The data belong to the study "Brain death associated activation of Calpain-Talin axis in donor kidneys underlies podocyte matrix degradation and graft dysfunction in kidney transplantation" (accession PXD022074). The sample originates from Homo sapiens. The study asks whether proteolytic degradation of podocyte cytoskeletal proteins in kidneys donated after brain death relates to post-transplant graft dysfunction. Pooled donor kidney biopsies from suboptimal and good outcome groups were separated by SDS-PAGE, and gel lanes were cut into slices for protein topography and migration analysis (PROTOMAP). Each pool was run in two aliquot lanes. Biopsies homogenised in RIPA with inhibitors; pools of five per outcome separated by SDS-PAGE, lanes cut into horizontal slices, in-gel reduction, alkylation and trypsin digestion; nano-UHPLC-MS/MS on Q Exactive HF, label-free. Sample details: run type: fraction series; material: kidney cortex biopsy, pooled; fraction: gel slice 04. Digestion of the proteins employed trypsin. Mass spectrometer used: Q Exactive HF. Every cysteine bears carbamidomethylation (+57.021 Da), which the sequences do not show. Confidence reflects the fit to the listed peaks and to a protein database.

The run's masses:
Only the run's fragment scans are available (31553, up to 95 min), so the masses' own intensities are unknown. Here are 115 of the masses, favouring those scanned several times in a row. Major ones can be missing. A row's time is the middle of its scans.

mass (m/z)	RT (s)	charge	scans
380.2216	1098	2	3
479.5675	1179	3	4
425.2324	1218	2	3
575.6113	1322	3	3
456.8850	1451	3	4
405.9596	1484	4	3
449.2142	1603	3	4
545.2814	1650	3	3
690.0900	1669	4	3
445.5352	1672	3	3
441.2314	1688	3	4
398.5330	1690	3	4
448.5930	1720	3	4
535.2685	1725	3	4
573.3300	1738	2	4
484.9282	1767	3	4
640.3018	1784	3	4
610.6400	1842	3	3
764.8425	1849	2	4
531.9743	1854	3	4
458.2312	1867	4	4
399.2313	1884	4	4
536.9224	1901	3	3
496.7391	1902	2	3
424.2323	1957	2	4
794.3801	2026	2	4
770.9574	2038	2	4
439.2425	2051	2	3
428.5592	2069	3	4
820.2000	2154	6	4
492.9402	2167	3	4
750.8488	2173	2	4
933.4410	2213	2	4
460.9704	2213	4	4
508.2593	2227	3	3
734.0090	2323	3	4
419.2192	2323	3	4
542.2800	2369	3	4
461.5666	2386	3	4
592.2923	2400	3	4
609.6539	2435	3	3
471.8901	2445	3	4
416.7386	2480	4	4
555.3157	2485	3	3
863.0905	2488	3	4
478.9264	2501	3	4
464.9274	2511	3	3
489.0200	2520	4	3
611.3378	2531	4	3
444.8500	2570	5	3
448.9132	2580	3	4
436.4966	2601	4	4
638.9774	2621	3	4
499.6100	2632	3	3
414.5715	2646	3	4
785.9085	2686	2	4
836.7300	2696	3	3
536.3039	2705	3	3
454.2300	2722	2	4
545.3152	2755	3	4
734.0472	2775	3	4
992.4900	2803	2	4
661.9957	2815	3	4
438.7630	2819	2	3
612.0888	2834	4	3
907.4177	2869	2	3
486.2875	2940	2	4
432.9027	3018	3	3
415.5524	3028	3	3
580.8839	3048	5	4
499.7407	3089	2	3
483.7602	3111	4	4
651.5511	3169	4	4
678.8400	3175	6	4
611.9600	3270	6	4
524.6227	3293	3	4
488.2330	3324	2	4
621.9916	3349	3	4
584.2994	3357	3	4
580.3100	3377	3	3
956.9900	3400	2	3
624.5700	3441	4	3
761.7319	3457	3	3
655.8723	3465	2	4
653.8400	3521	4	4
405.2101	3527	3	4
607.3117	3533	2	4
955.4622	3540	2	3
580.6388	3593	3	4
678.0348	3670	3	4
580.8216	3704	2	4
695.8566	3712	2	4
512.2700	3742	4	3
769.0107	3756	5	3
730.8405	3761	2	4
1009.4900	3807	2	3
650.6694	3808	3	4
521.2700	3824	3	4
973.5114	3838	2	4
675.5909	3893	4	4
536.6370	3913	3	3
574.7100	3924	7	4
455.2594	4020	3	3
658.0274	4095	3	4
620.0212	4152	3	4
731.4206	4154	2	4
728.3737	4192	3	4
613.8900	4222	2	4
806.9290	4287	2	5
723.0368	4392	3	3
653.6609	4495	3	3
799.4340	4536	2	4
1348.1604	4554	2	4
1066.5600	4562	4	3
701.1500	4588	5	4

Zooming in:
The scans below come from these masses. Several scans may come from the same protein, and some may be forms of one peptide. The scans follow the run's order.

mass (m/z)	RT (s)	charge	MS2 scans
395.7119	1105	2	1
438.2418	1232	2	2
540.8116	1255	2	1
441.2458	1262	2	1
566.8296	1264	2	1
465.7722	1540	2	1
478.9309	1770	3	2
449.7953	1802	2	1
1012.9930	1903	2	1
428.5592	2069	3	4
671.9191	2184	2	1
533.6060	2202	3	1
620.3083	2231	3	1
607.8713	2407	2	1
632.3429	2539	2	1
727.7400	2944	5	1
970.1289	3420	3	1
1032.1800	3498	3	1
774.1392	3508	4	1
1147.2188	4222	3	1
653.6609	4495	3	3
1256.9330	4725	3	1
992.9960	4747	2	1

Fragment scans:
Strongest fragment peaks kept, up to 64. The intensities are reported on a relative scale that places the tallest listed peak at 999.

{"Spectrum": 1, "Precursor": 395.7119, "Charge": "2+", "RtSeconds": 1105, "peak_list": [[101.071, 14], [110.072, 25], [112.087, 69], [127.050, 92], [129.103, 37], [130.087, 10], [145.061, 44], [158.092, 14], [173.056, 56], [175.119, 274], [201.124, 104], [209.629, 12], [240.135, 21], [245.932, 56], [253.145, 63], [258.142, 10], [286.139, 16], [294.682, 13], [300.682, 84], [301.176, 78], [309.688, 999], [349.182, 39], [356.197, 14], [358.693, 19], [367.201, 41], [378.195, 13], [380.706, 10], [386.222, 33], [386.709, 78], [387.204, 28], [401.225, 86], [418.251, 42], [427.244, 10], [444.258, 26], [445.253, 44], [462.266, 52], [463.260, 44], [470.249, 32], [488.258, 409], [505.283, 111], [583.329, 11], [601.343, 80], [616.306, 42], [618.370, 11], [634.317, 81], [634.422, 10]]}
Candidates, best first:
1. GDISSRR, probability 98%
Protein: Spectrin alpha chain, non-erythrocytic 1 (SPTAN1, Q13813) (or a close relative)
Peaks accounted for: 112.087 is imm. R-NH3 | 145.061 is a2 | 158.092 is y1-NH3 | 173.056 is b2 | 175.119 is y1 | 201.124 is internal IS | 253.145 is y4^2 | 258.142 is a3 | 286.139 is b3 | 300.682 is y5-H2O^2 | 301.176 is y5-NH3^2 | 309.688 is y5^2 | 358.693 is y6-NH3^2 | 367.201 is y6^2 | 386.709 is precursor-H2O^2 | 401.225 is y3-NH3 | 418.251 is y3 | 444.258 is internal ISSR | 488.258 is y4-NH3 | 505.283 is y4 | 601.343 is y5-NH3 | 616.306 is b6 | 618.370 is y5

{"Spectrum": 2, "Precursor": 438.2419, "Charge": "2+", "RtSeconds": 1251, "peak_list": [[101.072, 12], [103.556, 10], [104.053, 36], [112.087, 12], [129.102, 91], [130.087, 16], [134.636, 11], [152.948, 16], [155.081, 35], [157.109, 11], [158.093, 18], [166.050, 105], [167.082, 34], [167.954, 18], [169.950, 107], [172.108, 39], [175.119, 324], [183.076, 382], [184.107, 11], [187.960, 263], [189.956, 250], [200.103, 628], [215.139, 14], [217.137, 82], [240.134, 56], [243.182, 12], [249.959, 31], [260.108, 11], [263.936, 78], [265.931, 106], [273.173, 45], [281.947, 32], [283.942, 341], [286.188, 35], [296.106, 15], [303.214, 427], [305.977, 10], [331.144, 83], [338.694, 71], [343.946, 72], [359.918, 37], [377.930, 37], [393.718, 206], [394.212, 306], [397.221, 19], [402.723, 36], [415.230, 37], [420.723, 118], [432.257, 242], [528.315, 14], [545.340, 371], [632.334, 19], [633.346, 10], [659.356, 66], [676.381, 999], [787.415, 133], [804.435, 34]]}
Candidates, best first:
1. AQMIEKR, probability 99%
Protein: Spectrin alpha chain, non-erythrocytic 1 (SPTAN1, Q13813)
Peaks accounted for: 101.072 is imm. Q | 104.053 is imm. M | 112.087 is imm. R-NH3 | 157.109 is y1-H2O | 158.093 is y1-NH3 | 172.108 is a2 | 175.119 is y1 | 183.076 is b2-NH3 | 200.103 is b2 | 260.108 is internal QM | 273.173 is y4^2 | 286.188 is y2-NH3 | 303.214 is y2 | 331.144 is b3 | 338.694 is y5^2 | 393.718 is y6-H2O^2 | 394.212 is y6-NH3^2 | 402.723 is y6^2 | 415.230 is y3-NH3 | 432.257 is y3 | 528.315 is y4-NH3 | 545.340 is y4 | 659.356 is y5-NH3 | 676.381 is y5 | 787.415 is y6-NH3 | 804.435 is y6

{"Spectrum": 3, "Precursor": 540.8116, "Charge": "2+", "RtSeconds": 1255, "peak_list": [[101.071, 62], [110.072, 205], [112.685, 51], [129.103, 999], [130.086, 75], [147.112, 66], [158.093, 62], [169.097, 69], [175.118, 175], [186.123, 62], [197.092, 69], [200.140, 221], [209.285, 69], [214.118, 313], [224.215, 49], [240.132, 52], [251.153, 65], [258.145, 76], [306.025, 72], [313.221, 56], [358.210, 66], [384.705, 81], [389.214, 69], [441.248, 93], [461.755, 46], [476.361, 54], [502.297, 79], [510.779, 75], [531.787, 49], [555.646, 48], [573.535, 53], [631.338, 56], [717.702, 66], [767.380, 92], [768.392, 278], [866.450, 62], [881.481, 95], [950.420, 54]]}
Candidates, best first:
1. AKLHELNQK, probability 99%
Protein: Spectrin alpha chain, non-erythrocytic 1 (SPTAN1, Q13813)
Peaks accounted for: 101.071 is imm. Q | 110.072 is imm. H | 129.103 is y1-H2O | 130.086 is y1-NH3 | 147.112 is y1 | 200.140 is b2 | 258.145 is y2-NH3 | 313.221 is b3 | 384.705 is y6^2 | 389.214 is y3 | 441.248 is y7^2 | 502.297 is y4 | 631.338 is y5 | 768.392 is y6 | 881.481 is y7

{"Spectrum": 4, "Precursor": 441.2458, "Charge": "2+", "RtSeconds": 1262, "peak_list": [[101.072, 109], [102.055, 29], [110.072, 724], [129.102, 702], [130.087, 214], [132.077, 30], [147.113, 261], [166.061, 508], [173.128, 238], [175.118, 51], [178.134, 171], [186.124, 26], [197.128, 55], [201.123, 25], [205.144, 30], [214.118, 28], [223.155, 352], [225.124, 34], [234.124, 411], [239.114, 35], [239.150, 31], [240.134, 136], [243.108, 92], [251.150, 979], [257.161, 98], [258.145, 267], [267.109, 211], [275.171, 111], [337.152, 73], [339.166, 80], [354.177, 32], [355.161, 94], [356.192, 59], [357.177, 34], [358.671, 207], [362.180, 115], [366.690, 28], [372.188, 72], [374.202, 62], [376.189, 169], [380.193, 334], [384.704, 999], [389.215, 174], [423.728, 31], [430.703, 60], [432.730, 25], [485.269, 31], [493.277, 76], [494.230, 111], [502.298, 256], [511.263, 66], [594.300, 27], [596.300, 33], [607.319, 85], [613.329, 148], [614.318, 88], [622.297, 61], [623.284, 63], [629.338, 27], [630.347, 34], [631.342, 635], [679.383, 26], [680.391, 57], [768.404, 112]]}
Compared with scan 3, this peptide measures about 199.13 Da lighter. Recurring here: scan 3's y1, y3, y4, y5, y6 and y6^2.
Candidates, best first:
1. LHELNQK, probability 99%
Protein: Spectrin alpha chain, non-erythrocytic 1 (SPTAN1, Q13813)
Peaks accounted for: 101.072 is imm. Q | 102.055 is imm. E | 110.072 is imm. H | 129.102 is y1-H2O | 130.087 is y1-NH3 | 147.113 is y1 | 223.155 is a2 | 239.114 is internal HE-CO | 243.108 is internal NQ | 251.150 is b2 | 257.161 is y2-H2O | 258.145 is y2-NH3 | 267.109 is internal HE | 275.171 is y2 | 339.166 is internal ELN-H2O | 356.192 is internal LNQ | 357.177 is internal ELN | 362.180 is b3-H2O | 372.188 is y3-NH3 | 376.189 is y6-NH3^2 | 380.193 is b3 | 384.704 is y6^2 | 389.215 is y3 | 432.730 is precursor-NH3^2 | 485.269 is y4-NH3 | 493.277 is b4 | 502.298 is y4 | 607.319 is b5 | 613.329 is y5-H2O | 614.318 is y5-NH3 | 631.342 is y5 | 768.404 is y6

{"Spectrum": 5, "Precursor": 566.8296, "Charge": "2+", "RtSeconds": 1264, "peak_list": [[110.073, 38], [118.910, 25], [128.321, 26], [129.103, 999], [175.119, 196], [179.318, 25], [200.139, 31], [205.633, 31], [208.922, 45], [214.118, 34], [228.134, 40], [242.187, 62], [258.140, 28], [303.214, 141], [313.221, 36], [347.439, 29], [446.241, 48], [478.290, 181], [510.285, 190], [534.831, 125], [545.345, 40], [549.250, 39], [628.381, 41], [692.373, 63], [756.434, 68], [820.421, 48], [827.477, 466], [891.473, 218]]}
Relative to scan 2, the neutral mass is about 257.18 Da heavier. Recurring here: that scan's y1, y2 and y4.
Candidates, best first:
1. LKAQM[+15.9949]IEKR, probability 99%
Protein: Spectrin alpha chain, non-erythrocytic 1 (SPTAN1, Q13813)
Peaks accounted for: 175.119 is y1 | 242.187 is b2 | 303.214 is y2 | 313.221 is b3 | 446.241 is y7^2 | 478.290 is y8-CH4SO^2 | 510.285 is y8^2 | 534.831 is precursor-CH4SO^2 | 545.345 is y4 | 628.381 is y5-CH4SO | 692.373 is y5 | 756.434 is y6-CH4SO | 820.421 is y6 | 827.477 is y7-CH4SO | 891.473 is y7

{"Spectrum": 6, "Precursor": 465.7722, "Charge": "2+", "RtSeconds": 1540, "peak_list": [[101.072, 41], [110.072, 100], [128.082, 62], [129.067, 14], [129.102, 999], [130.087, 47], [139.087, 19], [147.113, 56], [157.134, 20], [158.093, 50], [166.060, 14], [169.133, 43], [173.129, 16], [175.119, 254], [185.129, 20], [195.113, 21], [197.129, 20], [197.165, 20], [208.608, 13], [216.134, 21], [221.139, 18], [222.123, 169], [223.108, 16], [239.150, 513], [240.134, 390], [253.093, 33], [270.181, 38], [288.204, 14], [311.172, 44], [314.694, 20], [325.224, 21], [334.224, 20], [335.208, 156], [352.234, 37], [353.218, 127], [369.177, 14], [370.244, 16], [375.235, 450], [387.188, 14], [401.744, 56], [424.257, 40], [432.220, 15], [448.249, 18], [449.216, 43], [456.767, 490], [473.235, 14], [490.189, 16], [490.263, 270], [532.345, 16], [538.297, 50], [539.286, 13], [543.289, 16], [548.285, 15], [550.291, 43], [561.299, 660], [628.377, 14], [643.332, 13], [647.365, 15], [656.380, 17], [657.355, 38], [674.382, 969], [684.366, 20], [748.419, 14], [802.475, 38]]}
Candidates, best first:
1. QKLADSLR, probability 99%
Protein: Spectrin alpha chain, non-erythrocytic 1 (SPTAN1, Q13813)
Peaks accounted for: 101.072 is a1 | 157.134 is internal LA-CO | 158.093 is y1-NH3 | 175.119 is y1 | 185.129 is internal LA | 239.150 is b2-H2O | 240.134 is b2-NH3 | 288.204 is y2 | 352.234 is b3-H2O | 353.218 is b3-NH3 | 370.244 is b3 | 375.235 is y3 | 387.188 is internal LADS | 401.744 is y7^2 | 424.257 is b4-NH3 | 456.767 is precursor-H2O^2 | 473.235 is y4-NH3 | 490.263 is y4 | 538.297 is b5-H2O | 539.286 is b5-NH3 | 543.289 is y5-H2O | 561.299 is y5 | 657.355 is y6-NH3 | 674.382 is y6 | 802.475 is y7

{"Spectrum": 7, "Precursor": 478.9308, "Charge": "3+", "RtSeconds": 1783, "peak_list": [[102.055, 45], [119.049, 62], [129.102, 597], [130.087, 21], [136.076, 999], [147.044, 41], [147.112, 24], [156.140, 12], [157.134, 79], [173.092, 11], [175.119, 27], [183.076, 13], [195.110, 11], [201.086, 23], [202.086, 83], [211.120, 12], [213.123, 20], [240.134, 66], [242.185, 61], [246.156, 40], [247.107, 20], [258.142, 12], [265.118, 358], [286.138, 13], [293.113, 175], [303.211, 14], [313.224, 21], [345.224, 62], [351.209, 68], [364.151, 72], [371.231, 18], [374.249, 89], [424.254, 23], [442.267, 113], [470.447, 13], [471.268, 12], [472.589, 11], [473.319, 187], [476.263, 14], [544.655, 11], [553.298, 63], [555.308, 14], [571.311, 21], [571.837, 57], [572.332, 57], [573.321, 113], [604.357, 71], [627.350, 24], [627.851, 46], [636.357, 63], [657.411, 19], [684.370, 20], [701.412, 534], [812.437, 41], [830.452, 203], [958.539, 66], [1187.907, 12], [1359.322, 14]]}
Candidates, best first:
1. YEALKEPMVARK, probability 99%
Protein: Spectrin alpha chain, non-erythrocytic 1 (SPTAN1, Q13813)
Peaks accounted for: 102.055 is imm. E | 129.102 is y1-H2O | 130.087 is y1-NH3 | 136.076 is imm. Y | 147.112 is y1 | 173.092 is internal EA-CO | 183.076 is internal EA-H2O | 201.086 is internal EA | 240.134 is internal KE-H2O | 242.185 is internal LK | 258.142 is internal KE | 265.118 is a2 | 293.113 is b2 | 303.211 is y2 | 313.224 is internal ALK | 351.209 is y6^2 | 364.151 is b3 | 374.249 is y3 | 442.267 is internal EALK | 471.268 is y8-NH3^2 | 473.319 is y4 | 555.308 is internal PMVAR | 571.837 is y10^2 | 604.357 is y5 | 627.350 is y11-H2O^2 | 627.851 is y11-NH3^2 | 636.357 is y11^2 | 701.412 is y6 | 812.437 is y7-H2O | 830.452 is y7 | 958.539 is y8

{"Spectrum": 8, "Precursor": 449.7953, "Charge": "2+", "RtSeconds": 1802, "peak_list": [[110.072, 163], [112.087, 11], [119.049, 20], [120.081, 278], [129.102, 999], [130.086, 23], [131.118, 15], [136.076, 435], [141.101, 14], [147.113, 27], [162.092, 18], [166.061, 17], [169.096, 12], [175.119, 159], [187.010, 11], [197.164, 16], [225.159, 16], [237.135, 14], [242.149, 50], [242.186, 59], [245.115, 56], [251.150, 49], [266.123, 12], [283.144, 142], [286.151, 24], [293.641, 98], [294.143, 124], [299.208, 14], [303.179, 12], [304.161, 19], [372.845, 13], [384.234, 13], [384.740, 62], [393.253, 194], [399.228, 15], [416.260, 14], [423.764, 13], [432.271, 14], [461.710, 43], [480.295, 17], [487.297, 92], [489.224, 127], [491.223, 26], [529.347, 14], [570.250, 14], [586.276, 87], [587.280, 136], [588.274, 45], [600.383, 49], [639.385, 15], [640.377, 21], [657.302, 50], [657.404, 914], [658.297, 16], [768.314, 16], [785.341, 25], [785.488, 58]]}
Candidates, best first:
1. LKGLALQR, probability 99%
Protein: Spectrin alpha chain, non-erythrocytic 1 (SPTAN1, Q13813)
Peaks accounted for: 112.087 is imm. R-NH3 | 175.119 is y1 | 225.159 is b2-NH3 | 242.149 is internal GLA | 242.186 is b2 | 286.151 is y2-NH3 | 299.208 is b3 | 303.179 is y2 | 384.740 is y7-NH3^2 | 393.253 is y7^2 | 416.260 is y3 | 487.297 is y4 | 600.383 is y5 | 640.377 is y6-NH3 | 657.404 is y6 | 785.488 is y7

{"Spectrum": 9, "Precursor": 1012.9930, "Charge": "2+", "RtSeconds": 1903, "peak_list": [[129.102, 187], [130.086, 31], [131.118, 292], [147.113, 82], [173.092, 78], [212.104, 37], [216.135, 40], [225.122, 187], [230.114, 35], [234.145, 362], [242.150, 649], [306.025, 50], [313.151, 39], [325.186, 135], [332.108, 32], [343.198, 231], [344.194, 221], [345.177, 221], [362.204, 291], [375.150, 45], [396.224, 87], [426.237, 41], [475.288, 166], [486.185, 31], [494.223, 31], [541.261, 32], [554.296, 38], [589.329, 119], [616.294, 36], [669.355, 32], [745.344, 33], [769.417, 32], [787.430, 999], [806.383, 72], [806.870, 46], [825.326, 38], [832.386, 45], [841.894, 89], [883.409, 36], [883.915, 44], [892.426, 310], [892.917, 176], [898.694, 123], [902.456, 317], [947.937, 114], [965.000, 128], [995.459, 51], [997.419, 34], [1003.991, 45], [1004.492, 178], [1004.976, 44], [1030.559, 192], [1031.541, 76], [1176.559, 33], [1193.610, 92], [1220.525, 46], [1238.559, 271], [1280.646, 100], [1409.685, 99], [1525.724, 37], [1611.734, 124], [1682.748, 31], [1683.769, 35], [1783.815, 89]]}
Candidates, best first:
1. LQTASDESYKDPTNIQSK, probability 99%
Protein: Spectrin alpha chain, non-erythrocytic 1 (SPTAN1, Q13813)
Peaks accounted for: 129.102 is y1-H2O | 130.086 is y1-NH3 | 147.113 is y1 | 173.092 is internal TA | 212.104 is internal QT-H2O | 216.135 is y2-H2O | 225.122 is b2-NH3 | 230.114 is internal QT | 234.145 is y2 | 242.150 is b2 | 313.151 is internal PTN | 325.186 is b3-H2O | 332.108 is internal SDE | 343.198 is b3 | 344.194 is y3-H2O | 345.177 is y3-NH3 | 362.204 is y3 | 375.150 is internal TASD | 396.224 is b4-H2O | 426.237 is internal PTNI | 475.288 is y4 | 494.223 is internal SYKD | 554.296 is internal PTNIQ | 589.329 is y5 | 616.294 is b6 | 745.344 is b7 | 769.417 is y7-H2O | 787.430 is y7 | 806.383 is y14^2 | 832.386 is b15^2 | 841.894 is y15^2 | 883.409 is y16-H2O^2 | 883.915 is y16-NH3^2 | 892.426 is y16^2 | 902.456 is y8 | 947.937 is y17-NH3^2 | 1003.991 is precursor-H2O^2 | 1004.492 is precursor-NH3^2 | 1030.559 is y9 | 1193.610 is y10 | 1220.525 is b11-H2O | 1238.559 is b11 | 1280.646 is y11 | 1409.685 is y12 | 1611.734 is y14 | 1783.815 is y16

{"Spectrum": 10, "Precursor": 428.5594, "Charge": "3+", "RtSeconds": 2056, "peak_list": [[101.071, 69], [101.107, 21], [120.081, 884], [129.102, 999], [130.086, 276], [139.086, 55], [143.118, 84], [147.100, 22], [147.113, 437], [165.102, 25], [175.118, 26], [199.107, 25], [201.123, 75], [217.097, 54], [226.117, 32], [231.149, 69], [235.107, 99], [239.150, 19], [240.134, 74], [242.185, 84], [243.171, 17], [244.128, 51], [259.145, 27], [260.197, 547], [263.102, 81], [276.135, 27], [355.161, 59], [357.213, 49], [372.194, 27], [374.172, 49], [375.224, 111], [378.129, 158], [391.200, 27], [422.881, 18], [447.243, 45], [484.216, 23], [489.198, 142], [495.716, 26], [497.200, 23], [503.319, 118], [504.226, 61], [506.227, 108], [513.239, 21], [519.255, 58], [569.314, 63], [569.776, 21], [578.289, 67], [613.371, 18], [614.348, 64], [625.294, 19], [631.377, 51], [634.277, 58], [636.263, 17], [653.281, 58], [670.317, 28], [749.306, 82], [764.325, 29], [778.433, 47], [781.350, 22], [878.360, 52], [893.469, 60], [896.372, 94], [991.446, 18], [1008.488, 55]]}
Candidates, best first:
1. KFDDFQKDLK, probability 99%
Protein: Spectrin alpha chain, non-erythrocytic 1 (SPTAN1, Q13813)
Peaks accounted for: 101.071 is imm. Q | 101.107 is a1 | 120.081 is imm. F | 129.102 is y1-H2O | 130.086 is y1-NH3 | 147.113 is y1 | 235.107 is internal FD-CO | 242.185 is y2-H2O | 243.171 is y2-NH3 | 244.128 is internal KD | 259.145 is b2-NH3 | 260.197 is y2 | 263.102 is internal FD | 276.135 is internal FQ | 357.213 is y3-H2O | 374.172 is b3-NH3 | 375.224 is y3 | 378.129 is internal FDD | 391.200 is b3 | 422.881 is precursor-NH3^3 | 447.243 is y7^2 | 489.198 is b4-NH3 | 503.319 is y4 | 504.226 is b8-NH3^2 | 506.227 is b4 | 519.255 is internal DFQK | 569.776 is y9-NH3^2 | 578.289 is y9^2 | 613.371 is y5-H2O | 614.348 is y5-NH3 | 625.294 is a5 | 631.377 is y5 | 636.263 is b5-NH3 | 653.281 is b5 | 764.325 is b6-NH3 | 778.433 is y6 | 781.350 is b6 | 893.469 is y7 | 1008.488 is y8

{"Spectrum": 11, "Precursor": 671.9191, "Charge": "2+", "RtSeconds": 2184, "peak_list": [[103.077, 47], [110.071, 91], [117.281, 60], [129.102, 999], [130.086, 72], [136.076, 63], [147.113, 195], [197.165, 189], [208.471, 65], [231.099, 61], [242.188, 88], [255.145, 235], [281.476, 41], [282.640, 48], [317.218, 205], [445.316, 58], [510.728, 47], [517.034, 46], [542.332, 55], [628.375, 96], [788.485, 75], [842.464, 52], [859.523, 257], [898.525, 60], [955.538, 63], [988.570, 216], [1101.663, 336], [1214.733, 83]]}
Candidates, best first:
1. KLLEATELKGIK, probability 99%
Protein: Spectrin alpha chain, non-erythrocytic 1 (SPTAN1, Q13813)
Peaks accounted for: 129.102 is y1-H2O | 130.086 is y1-NH3 | 147.113 is y1 | 231.099 is internal TE | 242.188 is b2 | 317.218 is y3 | 445.316 is y4 | 542.332 is b10^2 | 788.485 is y7 | 859.523 is y8 | 898.525 is b8 | 988.570 is y9 | 1101.663 is y10 | 1214.733 is y11

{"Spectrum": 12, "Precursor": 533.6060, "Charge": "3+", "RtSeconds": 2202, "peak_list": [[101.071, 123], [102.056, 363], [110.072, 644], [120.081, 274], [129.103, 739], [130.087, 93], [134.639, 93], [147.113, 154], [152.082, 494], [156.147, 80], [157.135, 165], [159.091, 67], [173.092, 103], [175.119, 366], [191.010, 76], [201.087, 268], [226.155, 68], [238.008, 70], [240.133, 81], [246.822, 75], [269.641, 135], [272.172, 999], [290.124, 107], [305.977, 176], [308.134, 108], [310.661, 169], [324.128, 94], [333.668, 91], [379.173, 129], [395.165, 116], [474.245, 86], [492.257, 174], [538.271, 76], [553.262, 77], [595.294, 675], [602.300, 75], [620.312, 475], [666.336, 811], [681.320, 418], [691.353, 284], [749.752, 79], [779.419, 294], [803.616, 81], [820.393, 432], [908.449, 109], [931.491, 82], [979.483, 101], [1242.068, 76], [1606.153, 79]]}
Candidates, best first:
1. [+42.0106]-HQALQAEIAGHEPR, probability 90%
Protein: Spectrin alpha chain, non-erythrocytic 1 (SPTAN1, Q13813)
Peaks accounted for: 101.071 is imm. Q | 102.056 is imm. E | 110.072 is imm. H | 152.082 is a1 | 173.092 is internal AE-CO | 175.119 is y1 | 201.087 is internal AE | 269.641 is y4^2 | 272.172 is y2 | 290.124 is b2-H2O | 308.134 is b2 | 310.661 is b5^2 | 324.128 is internal GHE | 333.668 is y6^2 | 379.173 is b3 | 395.165 is internal AGHE | 474.245 is b4-H2O | 492.257 is b4 | 538.271 is y4 | 595.294 is y5 | 602.300 is b5-H2O | 620.312 is b5 | 666.336 is y6 | 691.353 is b6 | 779.419 is y7 | 820.393 is b7 | 908.449 is y8 | 979.483 is y9

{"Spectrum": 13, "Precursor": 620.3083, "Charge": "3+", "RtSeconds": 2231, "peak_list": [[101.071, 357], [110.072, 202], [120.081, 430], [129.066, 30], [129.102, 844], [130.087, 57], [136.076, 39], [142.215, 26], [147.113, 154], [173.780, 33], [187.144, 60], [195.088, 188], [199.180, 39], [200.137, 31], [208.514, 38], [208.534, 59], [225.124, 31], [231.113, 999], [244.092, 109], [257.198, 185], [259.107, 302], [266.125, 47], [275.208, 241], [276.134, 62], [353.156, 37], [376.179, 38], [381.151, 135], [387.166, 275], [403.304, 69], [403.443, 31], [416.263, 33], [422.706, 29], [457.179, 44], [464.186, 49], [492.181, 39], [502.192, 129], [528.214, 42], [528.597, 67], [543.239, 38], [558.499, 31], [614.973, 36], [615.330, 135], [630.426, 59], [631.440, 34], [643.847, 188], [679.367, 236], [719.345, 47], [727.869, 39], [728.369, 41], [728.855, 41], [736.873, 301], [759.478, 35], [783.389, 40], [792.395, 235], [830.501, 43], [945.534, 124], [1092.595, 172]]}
Candidates, best first:
1. [-17.0265]-QFQDAGHFDAENIKKK, probability 99%
Protein: Spectrin alpha chain, non-erythrocytic 1 (SPTAN1, Q13813)
Peaks accounted for: 101.071 is imm. Q | 110.072 is imm. H | 120.081 is imm. F | 129.066 is internal AG | 129.102 is y1-H2O | 130.087 is y1-NH3 | 147.113 is y1 | 195.088 is internal GH | 231.113 is a2 | 244.092 is internal QD | 257.198 is y2-H2O | 259.107 is b2 | 266.125 is internal AGH | 275.208 is y2 | 276.134 is internal FQ | 381.151 is internal DAGH | 387.166 is b3 | 403.304 is y3 | 457.179 is internal GHFD | 502.192 is b4 | 615.330 is y10^2 | 630.426 is y5 | 643.847 is y11^2 | 679.367 is y12^2 | 727.869 is y13-H2O^2 | 728.369 is y13-NH3^2 | 736.873 is y13^2 | 759.478 is y6 | 792.395 is y14-NH3^2 | 830.501 is y7 | 945.534 is y8 | 1092.595 is y9

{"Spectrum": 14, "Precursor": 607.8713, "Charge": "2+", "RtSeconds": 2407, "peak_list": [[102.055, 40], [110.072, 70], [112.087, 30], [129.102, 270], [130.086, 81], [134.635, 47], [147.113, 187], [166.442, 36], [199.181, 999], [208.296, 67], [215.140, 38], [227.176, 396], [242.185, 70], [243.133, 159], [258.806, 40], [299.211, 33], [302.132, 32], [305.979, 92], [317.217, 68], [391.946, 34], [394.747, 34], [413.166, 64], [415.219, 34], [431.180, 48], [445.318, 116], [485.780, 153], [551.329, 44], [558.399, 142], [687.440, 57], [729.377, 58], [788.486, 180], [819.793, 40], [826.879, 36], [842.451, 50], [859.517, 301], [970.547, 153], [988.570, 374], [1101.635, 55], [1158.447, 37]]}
Against scan 11, this peptide measures about 128.10 Da lighter. Shared peaks include scan 11's y1, y3, y4, y7, y8 and y9.
Candidates, best first:
1. LLEATELKGIK, probability 99%
Protein: Spectrin alpha chain, non-erythrocytic 1 (SPTAN1, Q13813)
Peaks accounted for: 102.055 is imm. E | 129.102 is y1-H2O | 130.086 is y1-NH3 | 147.113 is y1 | 199.181 is a2 | 215.140 is internal LE-CO | 227.176 is b2 | 242.185 is y2-H2O | 243.133 is internal LE | 302.132 is internal EAT | 317.217 is y3 | 394.747 is y7^2 | 415.219 is internal LEAT | 431.180 is internal EATE | 445.318 is y4 | 485.780 is y9-H2O^2 | 551.329 is y10^2 | 558.399 is y5 | 687.440 is y6 | 788.486 is y7 | 859.517 is y8 | 970.547 is y9-H2O | 988.570 is y9 | 1101.635 is y10

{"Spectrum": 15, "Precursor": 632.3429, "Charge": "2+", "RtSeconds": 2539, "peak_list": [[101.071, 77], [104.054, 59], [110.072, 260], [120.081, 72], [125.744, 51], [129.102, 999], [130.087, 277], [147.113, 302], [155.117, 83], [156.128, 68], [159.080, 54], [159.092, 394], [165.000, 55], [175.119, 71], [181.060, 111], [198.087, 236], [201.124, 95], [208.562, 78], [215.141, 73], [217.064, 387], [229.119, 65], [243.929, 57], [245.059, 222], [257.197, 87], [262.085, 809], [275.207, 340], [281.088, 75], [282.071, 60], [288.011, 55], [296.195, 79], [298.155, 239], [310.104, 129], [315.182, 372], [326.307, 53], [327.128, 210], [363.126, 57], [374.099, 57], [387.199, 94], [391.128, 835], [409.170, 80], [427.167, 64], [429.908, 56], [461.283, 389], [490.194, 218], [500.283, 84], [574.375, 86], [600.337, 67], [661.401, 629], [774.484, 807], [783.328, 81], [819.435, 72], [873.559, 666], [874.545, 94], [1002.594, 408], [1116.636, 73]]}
Candidates, best first:
1. M[+15.9949]NEVISLWKK, probability 99%
Protein: Spectrin alpha chain, non-erythrocytic 1 (SPTAN1, Q13813)
Peaks accounted for: 104.054 is imm. M | 129.102 is y1-H2O | 130.087 is y1-NH3 | 147.113 is y1 | 159.092 is imm. W | 198.087 is b2-CH4SO | 201.124 is internal IS | 229.119 is internal EV | 245.059 is b2-NH3 | 257.197 is y2-H2O | 262.085 is b2 | 275.207 is y2 | 315.182 is internal WK | 327.128 is b3-CH4SO | 374.099 is b3-NH3 | 387.199 is internal SLW | 391.128 is b3 | 461.283 is y3 | 490.194 is b4 | 500.283 is internal ISLW | 574.375 is y4 | 600.337 is precursor-CH4SO^2 | 661.401 is y5 | 774.484 is y6 | 873.559 is y7 | 1002.594 is y8 | 1116.636 is y9

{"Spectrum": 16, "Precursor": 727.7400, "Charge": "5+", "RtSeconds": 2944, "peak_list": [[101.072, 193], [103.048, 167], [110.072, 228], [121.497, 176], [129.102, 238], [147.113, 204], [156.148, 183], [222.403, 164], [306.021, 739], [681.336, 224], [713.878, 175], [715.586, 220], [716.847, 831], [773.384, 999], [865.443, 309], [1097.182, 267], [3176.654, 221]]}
Candidates, best first:
1. GEIDAHEDSFKSADESGQALLAAGHYASDEVREK selected as M+2, probability 50%
2. GEIDAHEDSFKSADESGQ[+0.9840]ALLAAGHYASDEVREK selected as M+1, probability 10%
The extra dalton could be deamidation or an isotope peak.
Protein: Spectrin alpha chain, non-erythrocytic 1 (SPTAN1, Q13813), if the peptide is right
Peaks accounted for (first sequence): 101.072 is imm. Q | 110.072 is imm. H | 129.102 is y1-H2O | 147.113 is y1 | 681.336 is y12^2 | 716.847 is y13^2 | 773.384 is y14^2 | 865.443 is y16^2

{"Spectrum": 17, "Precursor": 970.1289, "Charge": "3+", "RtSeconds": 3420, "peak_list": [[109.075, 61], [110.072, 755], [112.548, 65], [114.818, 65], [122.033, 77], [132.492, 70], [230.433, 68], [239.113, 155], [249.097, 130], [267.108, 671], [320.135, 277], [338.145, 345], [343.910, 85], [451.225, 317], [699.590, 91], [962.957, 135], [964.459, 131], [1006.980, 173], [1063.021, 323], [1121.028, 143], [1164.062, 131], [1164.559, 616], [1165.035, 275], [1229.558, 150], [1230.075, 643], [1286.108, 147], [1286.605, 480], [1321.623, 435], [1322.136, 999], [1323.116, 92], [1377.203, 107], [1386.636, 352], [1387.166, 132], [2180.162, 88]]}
Candidates, best first:
1. HEALMSDLSAYGSSIQALREQAQSCR, probability 60%
Protein: Spectrin alpha chain, non-erythrocytic 1 (SPTAN1, Q13813), if the peptide is right
Peaks accounted for: 110.072 is imm. H | 239.113 is a2 | 249.097 is b2-H2O | 267.108 is b2 | 320.135 is b3-H2O | 338.145 is b3 | 451.225 is b4 | 962.957 is y17^2 | 964.459 is precursor-NH3^3 | 1006.980 is b19-H2O^2 | 1063.021 is y19^2 | 1164.062 is y21^2 | 1229.558 is y22^2 | 1286.108 is y23^2 | 1321.623 is y24^2 | 1322.136 is y24^2 M+1

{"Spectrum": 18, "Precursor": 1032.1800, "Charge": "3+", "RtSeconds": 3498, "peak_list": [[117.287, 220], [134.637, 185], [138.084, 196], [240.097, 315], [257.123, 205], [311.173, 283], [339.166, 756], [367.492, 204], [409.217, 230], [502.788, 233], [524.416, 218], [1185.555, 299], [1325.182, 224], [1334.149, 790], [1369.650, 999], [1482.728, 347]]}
Candidates, best first:
1. QQVAPTDDETGKELVLALYDYQEKSPR selected as M+1, probability 55%
Protein: Spectrin alpha chain, non-erythrocytic 1 (SPTAN1, Q13813), if the peptide is right
Peaks accounted for: 240.097 is b2-NH3 | 257.123 is b2 | 339.166 is b3-NH3 | 409.217 is b4-H2O | 1185.555 is y9 | 1325.182 is y23-H2O^2 | 1334.149 is y23^2 | 1369.650 is y11

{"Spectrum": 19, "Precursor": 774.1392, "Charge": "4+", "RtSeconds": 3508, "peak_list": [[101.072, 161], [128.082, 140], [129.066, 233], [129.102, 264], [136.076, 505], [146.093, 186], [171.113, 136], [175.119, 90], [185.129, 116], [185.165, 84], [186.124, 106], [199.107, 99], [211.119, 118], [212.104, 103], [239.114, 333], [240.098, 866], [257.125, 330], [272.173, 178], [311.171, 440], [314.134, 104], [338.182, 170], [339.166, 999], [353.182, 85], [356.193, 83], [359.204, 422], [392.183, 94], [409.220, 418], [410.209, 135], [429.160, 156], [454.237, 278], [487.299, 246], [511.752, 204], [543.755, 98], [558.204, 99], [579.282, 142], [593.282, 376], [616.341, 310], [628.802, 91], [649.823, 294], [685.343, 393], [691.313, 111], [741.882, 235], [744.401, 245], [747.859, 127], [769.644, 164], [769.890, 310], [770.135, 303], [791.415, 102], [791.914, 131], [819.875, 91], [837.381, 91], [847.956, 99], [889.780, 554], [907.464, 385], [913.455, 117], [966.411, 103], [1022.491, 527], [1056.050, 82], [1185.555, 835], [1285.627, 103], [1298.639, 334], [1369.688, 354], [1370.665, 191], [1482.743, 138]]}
Candidates, best first:
1. QQVAPTDDETGKELVLALYDYQEKSPR, probability 99%
Protein: Spectrin alpha chain, non-erythrocytic 1 (SPTAN1, Q13813)
Peaks accounted for: 101.072 is a1 | 136.076 is imm. Y | 171.113 is internal VA | 175.119 is y1 | 185.129 is internal LA | 186.124 is internal GK | 199.107 is internal PT | 239.114 is b2-H2O | 240.098 is b2-NH3 | 257.125 is b2 | 272.173 is y2 | 314.134 is internal PTD | 338.182 is b3-H2O | 339.166 is b3-NH3 | 356.193 is b3 | 359.204 is y3 | 392.183 is internal LYD | 409.220 is b4-H2O | 429.160 is internal PTDD | 454.237 is y7^2 | 487.299 is y4 | 511.752 is y8^2 | 558.204 is internal PTDDE | 593.282 is y9^2 | 616.341 is y5 | 649.823 is y10^2 | 685.343 is y11^2 | 691.313 is b13-H2O^2 | 741.882 is y12^2 | 744.401 is y6 | 747.859 is b14-H2O^2 | 769.644 is precursor-H2O^4 | 769.890 is precursor-NH3^4 | 770.135 is precursor-NH3^4 M+1 | 791.415 is y13^2 | 791.914 is y13^2 M+1 | 837.381 is b8-H2O | 847.956 is y14^2 | 889.780 is y23^3 | 907.464 is y7 | 913.455 is y24^3 | 966.411 is b9-H2O | 1022.491 is y8 | 1185.555 is y9 | 1285.627 is y22^2 | 1298.639 is y10 | 1369.688 is y11

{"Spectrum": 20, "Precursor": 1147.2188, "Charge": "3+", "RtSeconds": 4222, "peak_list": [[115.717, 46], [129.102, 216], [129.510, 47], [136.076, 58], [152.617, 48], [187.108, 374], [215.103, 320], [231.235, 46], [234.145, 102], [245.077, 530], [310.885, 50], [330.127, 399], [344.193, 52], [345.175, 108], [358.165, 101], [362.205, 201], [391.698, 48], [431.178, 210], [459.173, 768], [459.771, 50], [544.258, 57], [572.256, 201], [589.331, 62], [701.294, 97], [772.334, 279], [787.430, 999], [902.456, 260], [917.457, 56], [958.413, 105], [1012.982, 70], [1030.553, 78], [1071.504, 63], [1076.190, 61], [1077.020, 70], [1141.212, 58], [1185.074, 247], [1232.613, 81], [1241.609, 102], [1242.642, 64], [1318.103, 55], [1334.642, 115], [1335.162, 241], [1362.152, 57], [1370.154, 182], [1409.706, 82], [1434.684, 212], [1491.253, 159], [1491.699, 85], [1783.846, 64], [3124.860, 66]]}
Relative to scan 9, this peptide measures about 1414.66 Da heavier. The peaks in common include scan 9's y2, y3, y5, y7, y8, y9, y12 and y16.
Candidates, best first:
1. DVDEIEAWISEKLQTASDESYKDPTNIQSK, probability 99%
Protein: Spectrin alpha chain, non-erythrocytic 1 (SPTAN1, Q13813)
Peaks accounted for: 129.102 is y1-H2O | 136.076 is imm. Y | 187.108 is a2 | 215.103 is b2 | 234.145 is y2 | 245.077 is internal DE | 330.127 is b3 | 344.193 is y3-H2O | 345.175 is y3-NH3 | 362.205 is y3 | 431.178 is a4 | 459.173 is b4 | 544.258 is a5 | 572.256 is b5 | 589.331 is y5 | 701.294 is b6 | 772.334 is b7 | 787.430 is y7 | 902.456 is y8 | 958.413 is b8 | 1012.982 is y18^2 | 1030.553 is y9 | 1071.504 is b9 | 1077.020 is y19^2 | 1141.212 is precursor-H2O^3 | 1185.074 is y21^2 | 1232.613 is y22-H2O^2 | 1241.609 is y22^2 | 1318.103 is b23-H2O^2 | 1334.642 is y23^2 | 1370.154 is y24^2 | 1409.706 is y12 | 1434.684 is y25^2 | 1491.253 is y26^2 | 1783.846 is y16

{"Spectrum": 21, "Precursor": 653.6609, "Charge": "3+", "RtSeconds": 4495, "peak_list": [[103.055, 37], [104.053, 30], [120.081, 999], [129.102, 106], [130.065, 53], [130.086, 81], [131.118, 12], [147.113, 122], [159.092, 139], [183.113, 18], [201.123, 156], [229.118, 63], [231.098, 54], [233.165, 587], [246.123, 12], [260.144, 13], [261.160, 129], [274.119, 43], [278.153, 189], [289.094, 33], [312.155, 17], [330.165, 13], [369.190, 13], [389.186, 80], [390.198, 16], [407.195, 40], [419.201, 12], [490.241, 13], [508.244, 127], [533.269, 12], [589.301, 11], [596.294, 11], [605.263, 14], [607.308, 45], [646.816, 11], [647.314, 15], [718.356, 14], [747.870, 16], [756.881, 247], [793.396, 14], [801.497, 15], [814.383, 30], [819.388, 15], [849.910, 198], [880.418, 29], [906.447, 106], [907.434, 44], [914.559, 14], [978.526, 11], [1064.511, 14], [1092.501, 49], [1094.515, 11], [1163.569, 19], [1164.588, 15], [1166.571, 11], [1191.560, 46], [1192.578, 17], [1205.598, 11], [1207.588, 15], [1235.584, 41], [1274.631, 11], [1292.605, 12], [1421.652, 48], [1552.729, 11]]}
Candidates, best first:
1. FLADFRDLTSWVTEMK, probability 99%
Protein: Spectrin alpha chain, non-erythrocytic 1 (SPTAN1, Q13813)
Peaks accounted for: 104.053 is imm. M | 120.081 is imm. F | 129.102 is y1-H2O | 130.086 is y1-NH3 | 147.113 is y1 | 159.092 is imm. W | 183.113 is internal VT-H2O | 201.123 is internal VT | 229.118 is internal DL | 231.098 is internal TE | 233.165 is a2 | 246.123 is internal SW-CO | 260.144 is y2-H2O | 261.160 is b2 | 274.119 is internal SW | 278.153 is y2 | 312.155 is internal DLT-H2O | 330.165 is internal DLT | 389.186 is y3-H2O | 407.195 is y3 | 419.201 is internal DFR | 490.241 is y4-H2O | 508.244 is y4 | 589.301 is y5-H2O | 596.294 is y10-H2O^2 | 607.308 is y5 | 747.870 is y12-H2O^2 | 756.881 is y12^2 | 793.396 is y6 | 814.383 is y13^2 | 849.910 is y14^2 | 880.418 is y7 | 906.447 is y15^2 | 1166.571 is b10 | 1191.560 is y10-H2O | 1192.578 is y10-NH3

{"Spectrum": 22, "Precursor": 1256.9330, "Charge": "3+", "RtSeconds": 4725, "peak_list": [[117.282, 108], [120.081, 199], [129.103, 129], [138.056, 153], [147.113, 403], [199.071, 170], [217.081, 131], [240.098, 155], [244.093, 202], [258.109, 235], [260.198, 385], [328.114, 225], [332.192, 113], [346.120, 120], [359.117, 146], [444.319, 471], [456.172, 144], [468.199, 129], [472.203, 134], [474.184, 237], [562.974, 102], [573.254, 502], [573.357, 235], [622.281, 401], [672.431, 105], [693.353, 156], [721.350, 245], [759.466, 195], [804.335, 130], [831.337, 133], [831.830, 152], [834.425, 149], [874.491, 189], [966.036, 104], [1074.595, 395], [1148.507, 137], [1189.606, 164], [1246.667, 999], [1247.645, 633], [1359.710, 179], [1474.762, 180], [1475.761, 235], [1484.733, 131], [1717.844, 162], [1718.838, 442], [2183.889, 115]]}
Candidates, best first:
1. DTEQVDNWM[+15.9949]SKQEAFLLNEDLGDSLDSVEALLK, probability 99%
Protein: Spectrin alpha chain, non-erythrocytic 1 (SPTAN1, Q13813)
Peaks accounted for: 120.081 is imm. F | 129.103 is y1-H2O | 147.113 is y1 | 199.071 is b2-H2O | 217.081 is b2 | 240.098 is internal EQ-H2O | 244.093 is internal NE | 258.109 is internal EQ | 260.198 is y2 | 328.114 is b3-H2O | 346.120 is b3 | 359.117 is internal NED | 444.319 is y4 | 456.172 is b4-H2O | 472.203 is internal EQVD | 474.184 is b4 | 573.254 is b5 | 573.357 is y5 | 672.431 is y6 | 759.466 is y7 | 804.335 is b13^2 | 831.337 is b14-NH3^2 | 874.491 is y8 | 1074.595 is y10 | 1246.667 is y12 | 1359.710 is y13 | 1474.762 is y14 | 1475.761 is y14 M+1 | 1717.844 is y16

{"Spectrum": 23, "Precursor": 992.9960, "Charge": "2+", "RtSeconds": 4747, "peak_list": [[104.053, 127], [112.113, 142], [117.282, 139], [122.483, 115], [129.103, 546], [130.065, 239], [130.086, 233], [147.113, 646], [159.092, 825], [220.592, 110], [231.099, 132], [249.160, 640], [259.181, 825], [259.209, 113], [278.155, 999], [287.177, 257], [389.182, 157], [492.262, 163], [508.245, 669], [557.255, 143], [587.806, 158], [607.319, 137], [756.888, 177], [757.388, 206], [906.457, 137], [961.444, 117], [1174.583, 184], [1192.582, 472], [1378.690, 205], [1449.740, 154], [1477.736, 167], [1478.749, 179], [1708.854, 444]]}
Against scan 21, the neutral mass is about 26.02 Da heavier. Shared peaks include scan 21's y1, y2, y4, y5, y12^2 and y15^2. Shifted by that mass: scan 21's b2 to 287.177, b10 to 1192.582.
Candidates, best first:
1. [+26.0157]-FLADFRDLTSWVTEMK, probability 80%
Protein: Spectrin alpha chain, non-erythrocytic 1 (SPTAN1, Q13813), if the peptide is right
Peaks accounted for: 104.053 is imm. M | 129.103 is y1-H2O | 130.086 is y1-NH3 | 147.113 is y1 | 159.092 is imm. W | 231.099 is internal TE | 259.181 is a2 | 278.155 is y2 | 287.177 is b2 | 389.182 is y3-H2O | 508.245 is y4 | 587.806 is b10-H2O^2 | 607.319 is y5 | 756.888 is y12^2 | 757.388 is y12^2 M+1 | 906.457 is y15^2 | 1174.583 is b10-H2O | 1192.582 is b10 | 1378.690 is b11 | 1477.736 is b12 | 1478.749 is b12 M+1

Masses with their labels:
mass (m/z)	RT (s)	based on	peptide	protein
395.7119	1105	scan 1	GDISSRR	SPTAN1 (or a close relative)
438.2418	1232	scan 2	AQMIEKR	SPTAN1
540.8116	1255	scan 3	AKLHELNQK	SPTAN1
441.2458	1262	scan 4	LHELNQK	SPTAN1
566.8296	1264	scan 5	LKAQM[+15.9949]IEKR	SPTAN1
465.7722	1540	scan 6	QKLADSLR	SPTAN1
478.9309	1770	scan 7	YEALKEPMVARK	SPTAN1
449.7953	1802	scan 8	LKGLALQR	SPTAN1
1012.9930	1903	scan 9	LQTASDESYKDPTNIQSK	SPTAN1
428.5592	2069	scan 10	KFDDFQKDLK	SPTAN1
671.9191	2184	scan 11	KLLEATELKGIK	SPTAN1
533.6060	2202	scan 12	[+42.0106]-HQALQAEIAGHEPR	SPTAN1
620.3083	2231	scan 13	[-17.0265]-QFQDAGHFDAENIKKK	SPTAN1
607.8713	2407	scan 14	LLEATELKGIK	SPTAN1
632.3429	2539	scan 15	M[+15.9949]NEVISLWKK	SPTAN1
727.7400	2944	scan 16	GEIDAHEDSFKSADESGQALLAAGHYASDEVREK selected as M+2 (uncertain)	SPTAN1, if the peptide is right
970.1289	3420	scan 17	HEALMSDLSAYGSSIQALREQAQSCR (uncertain)	SPTAN1, if the peptide is right
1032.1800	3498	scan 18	QQVAPTDDETGKELVLALYDYQEKSPR selected as M+1 (uncertain)	SPTAN1, if the peptide is right
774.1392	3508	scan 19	QQVAPTDDETGKELVLALYDYQEKSPR	SPTAN1
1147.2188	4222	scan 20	DVDEIEAWISEKLQTASDESYKDPTNIQSK	SPTAN1
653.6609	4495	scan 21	FLADFRDLTSWVTEMK	SPTAN1
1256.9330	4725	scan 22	DTEQVDNWM[+15.9949]SKQEAFLLNEDLGDSLDSVEALLK	SPTAN1
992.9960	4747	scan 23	[+26.0157]-FLADFRDLTSWVTEMK (uncertain)	SPTAN1, if the peptide is right

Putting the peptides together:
- Scans 1, 2, 3, 4, 5, 6, 7, 8, 9, 10, 11, 12, 13, 14, 15, 19, 20, 21 and 22: 19 peptides of Spectrin alpha chain, non-erythrocytic 1 (SPTAN1, Q13813). These scans cover residues 240-247, 366-381, 475-507, 653-673, 743-758, 766-785, 826-839, 863-871, 958-984, 1132-1141, 1520-1526, 1536-1544 and 1559-1588 of its 2472 residues. 1 of the peptides could also come from a close relative. Scans 16, 17, 18 and 23 may belong here too.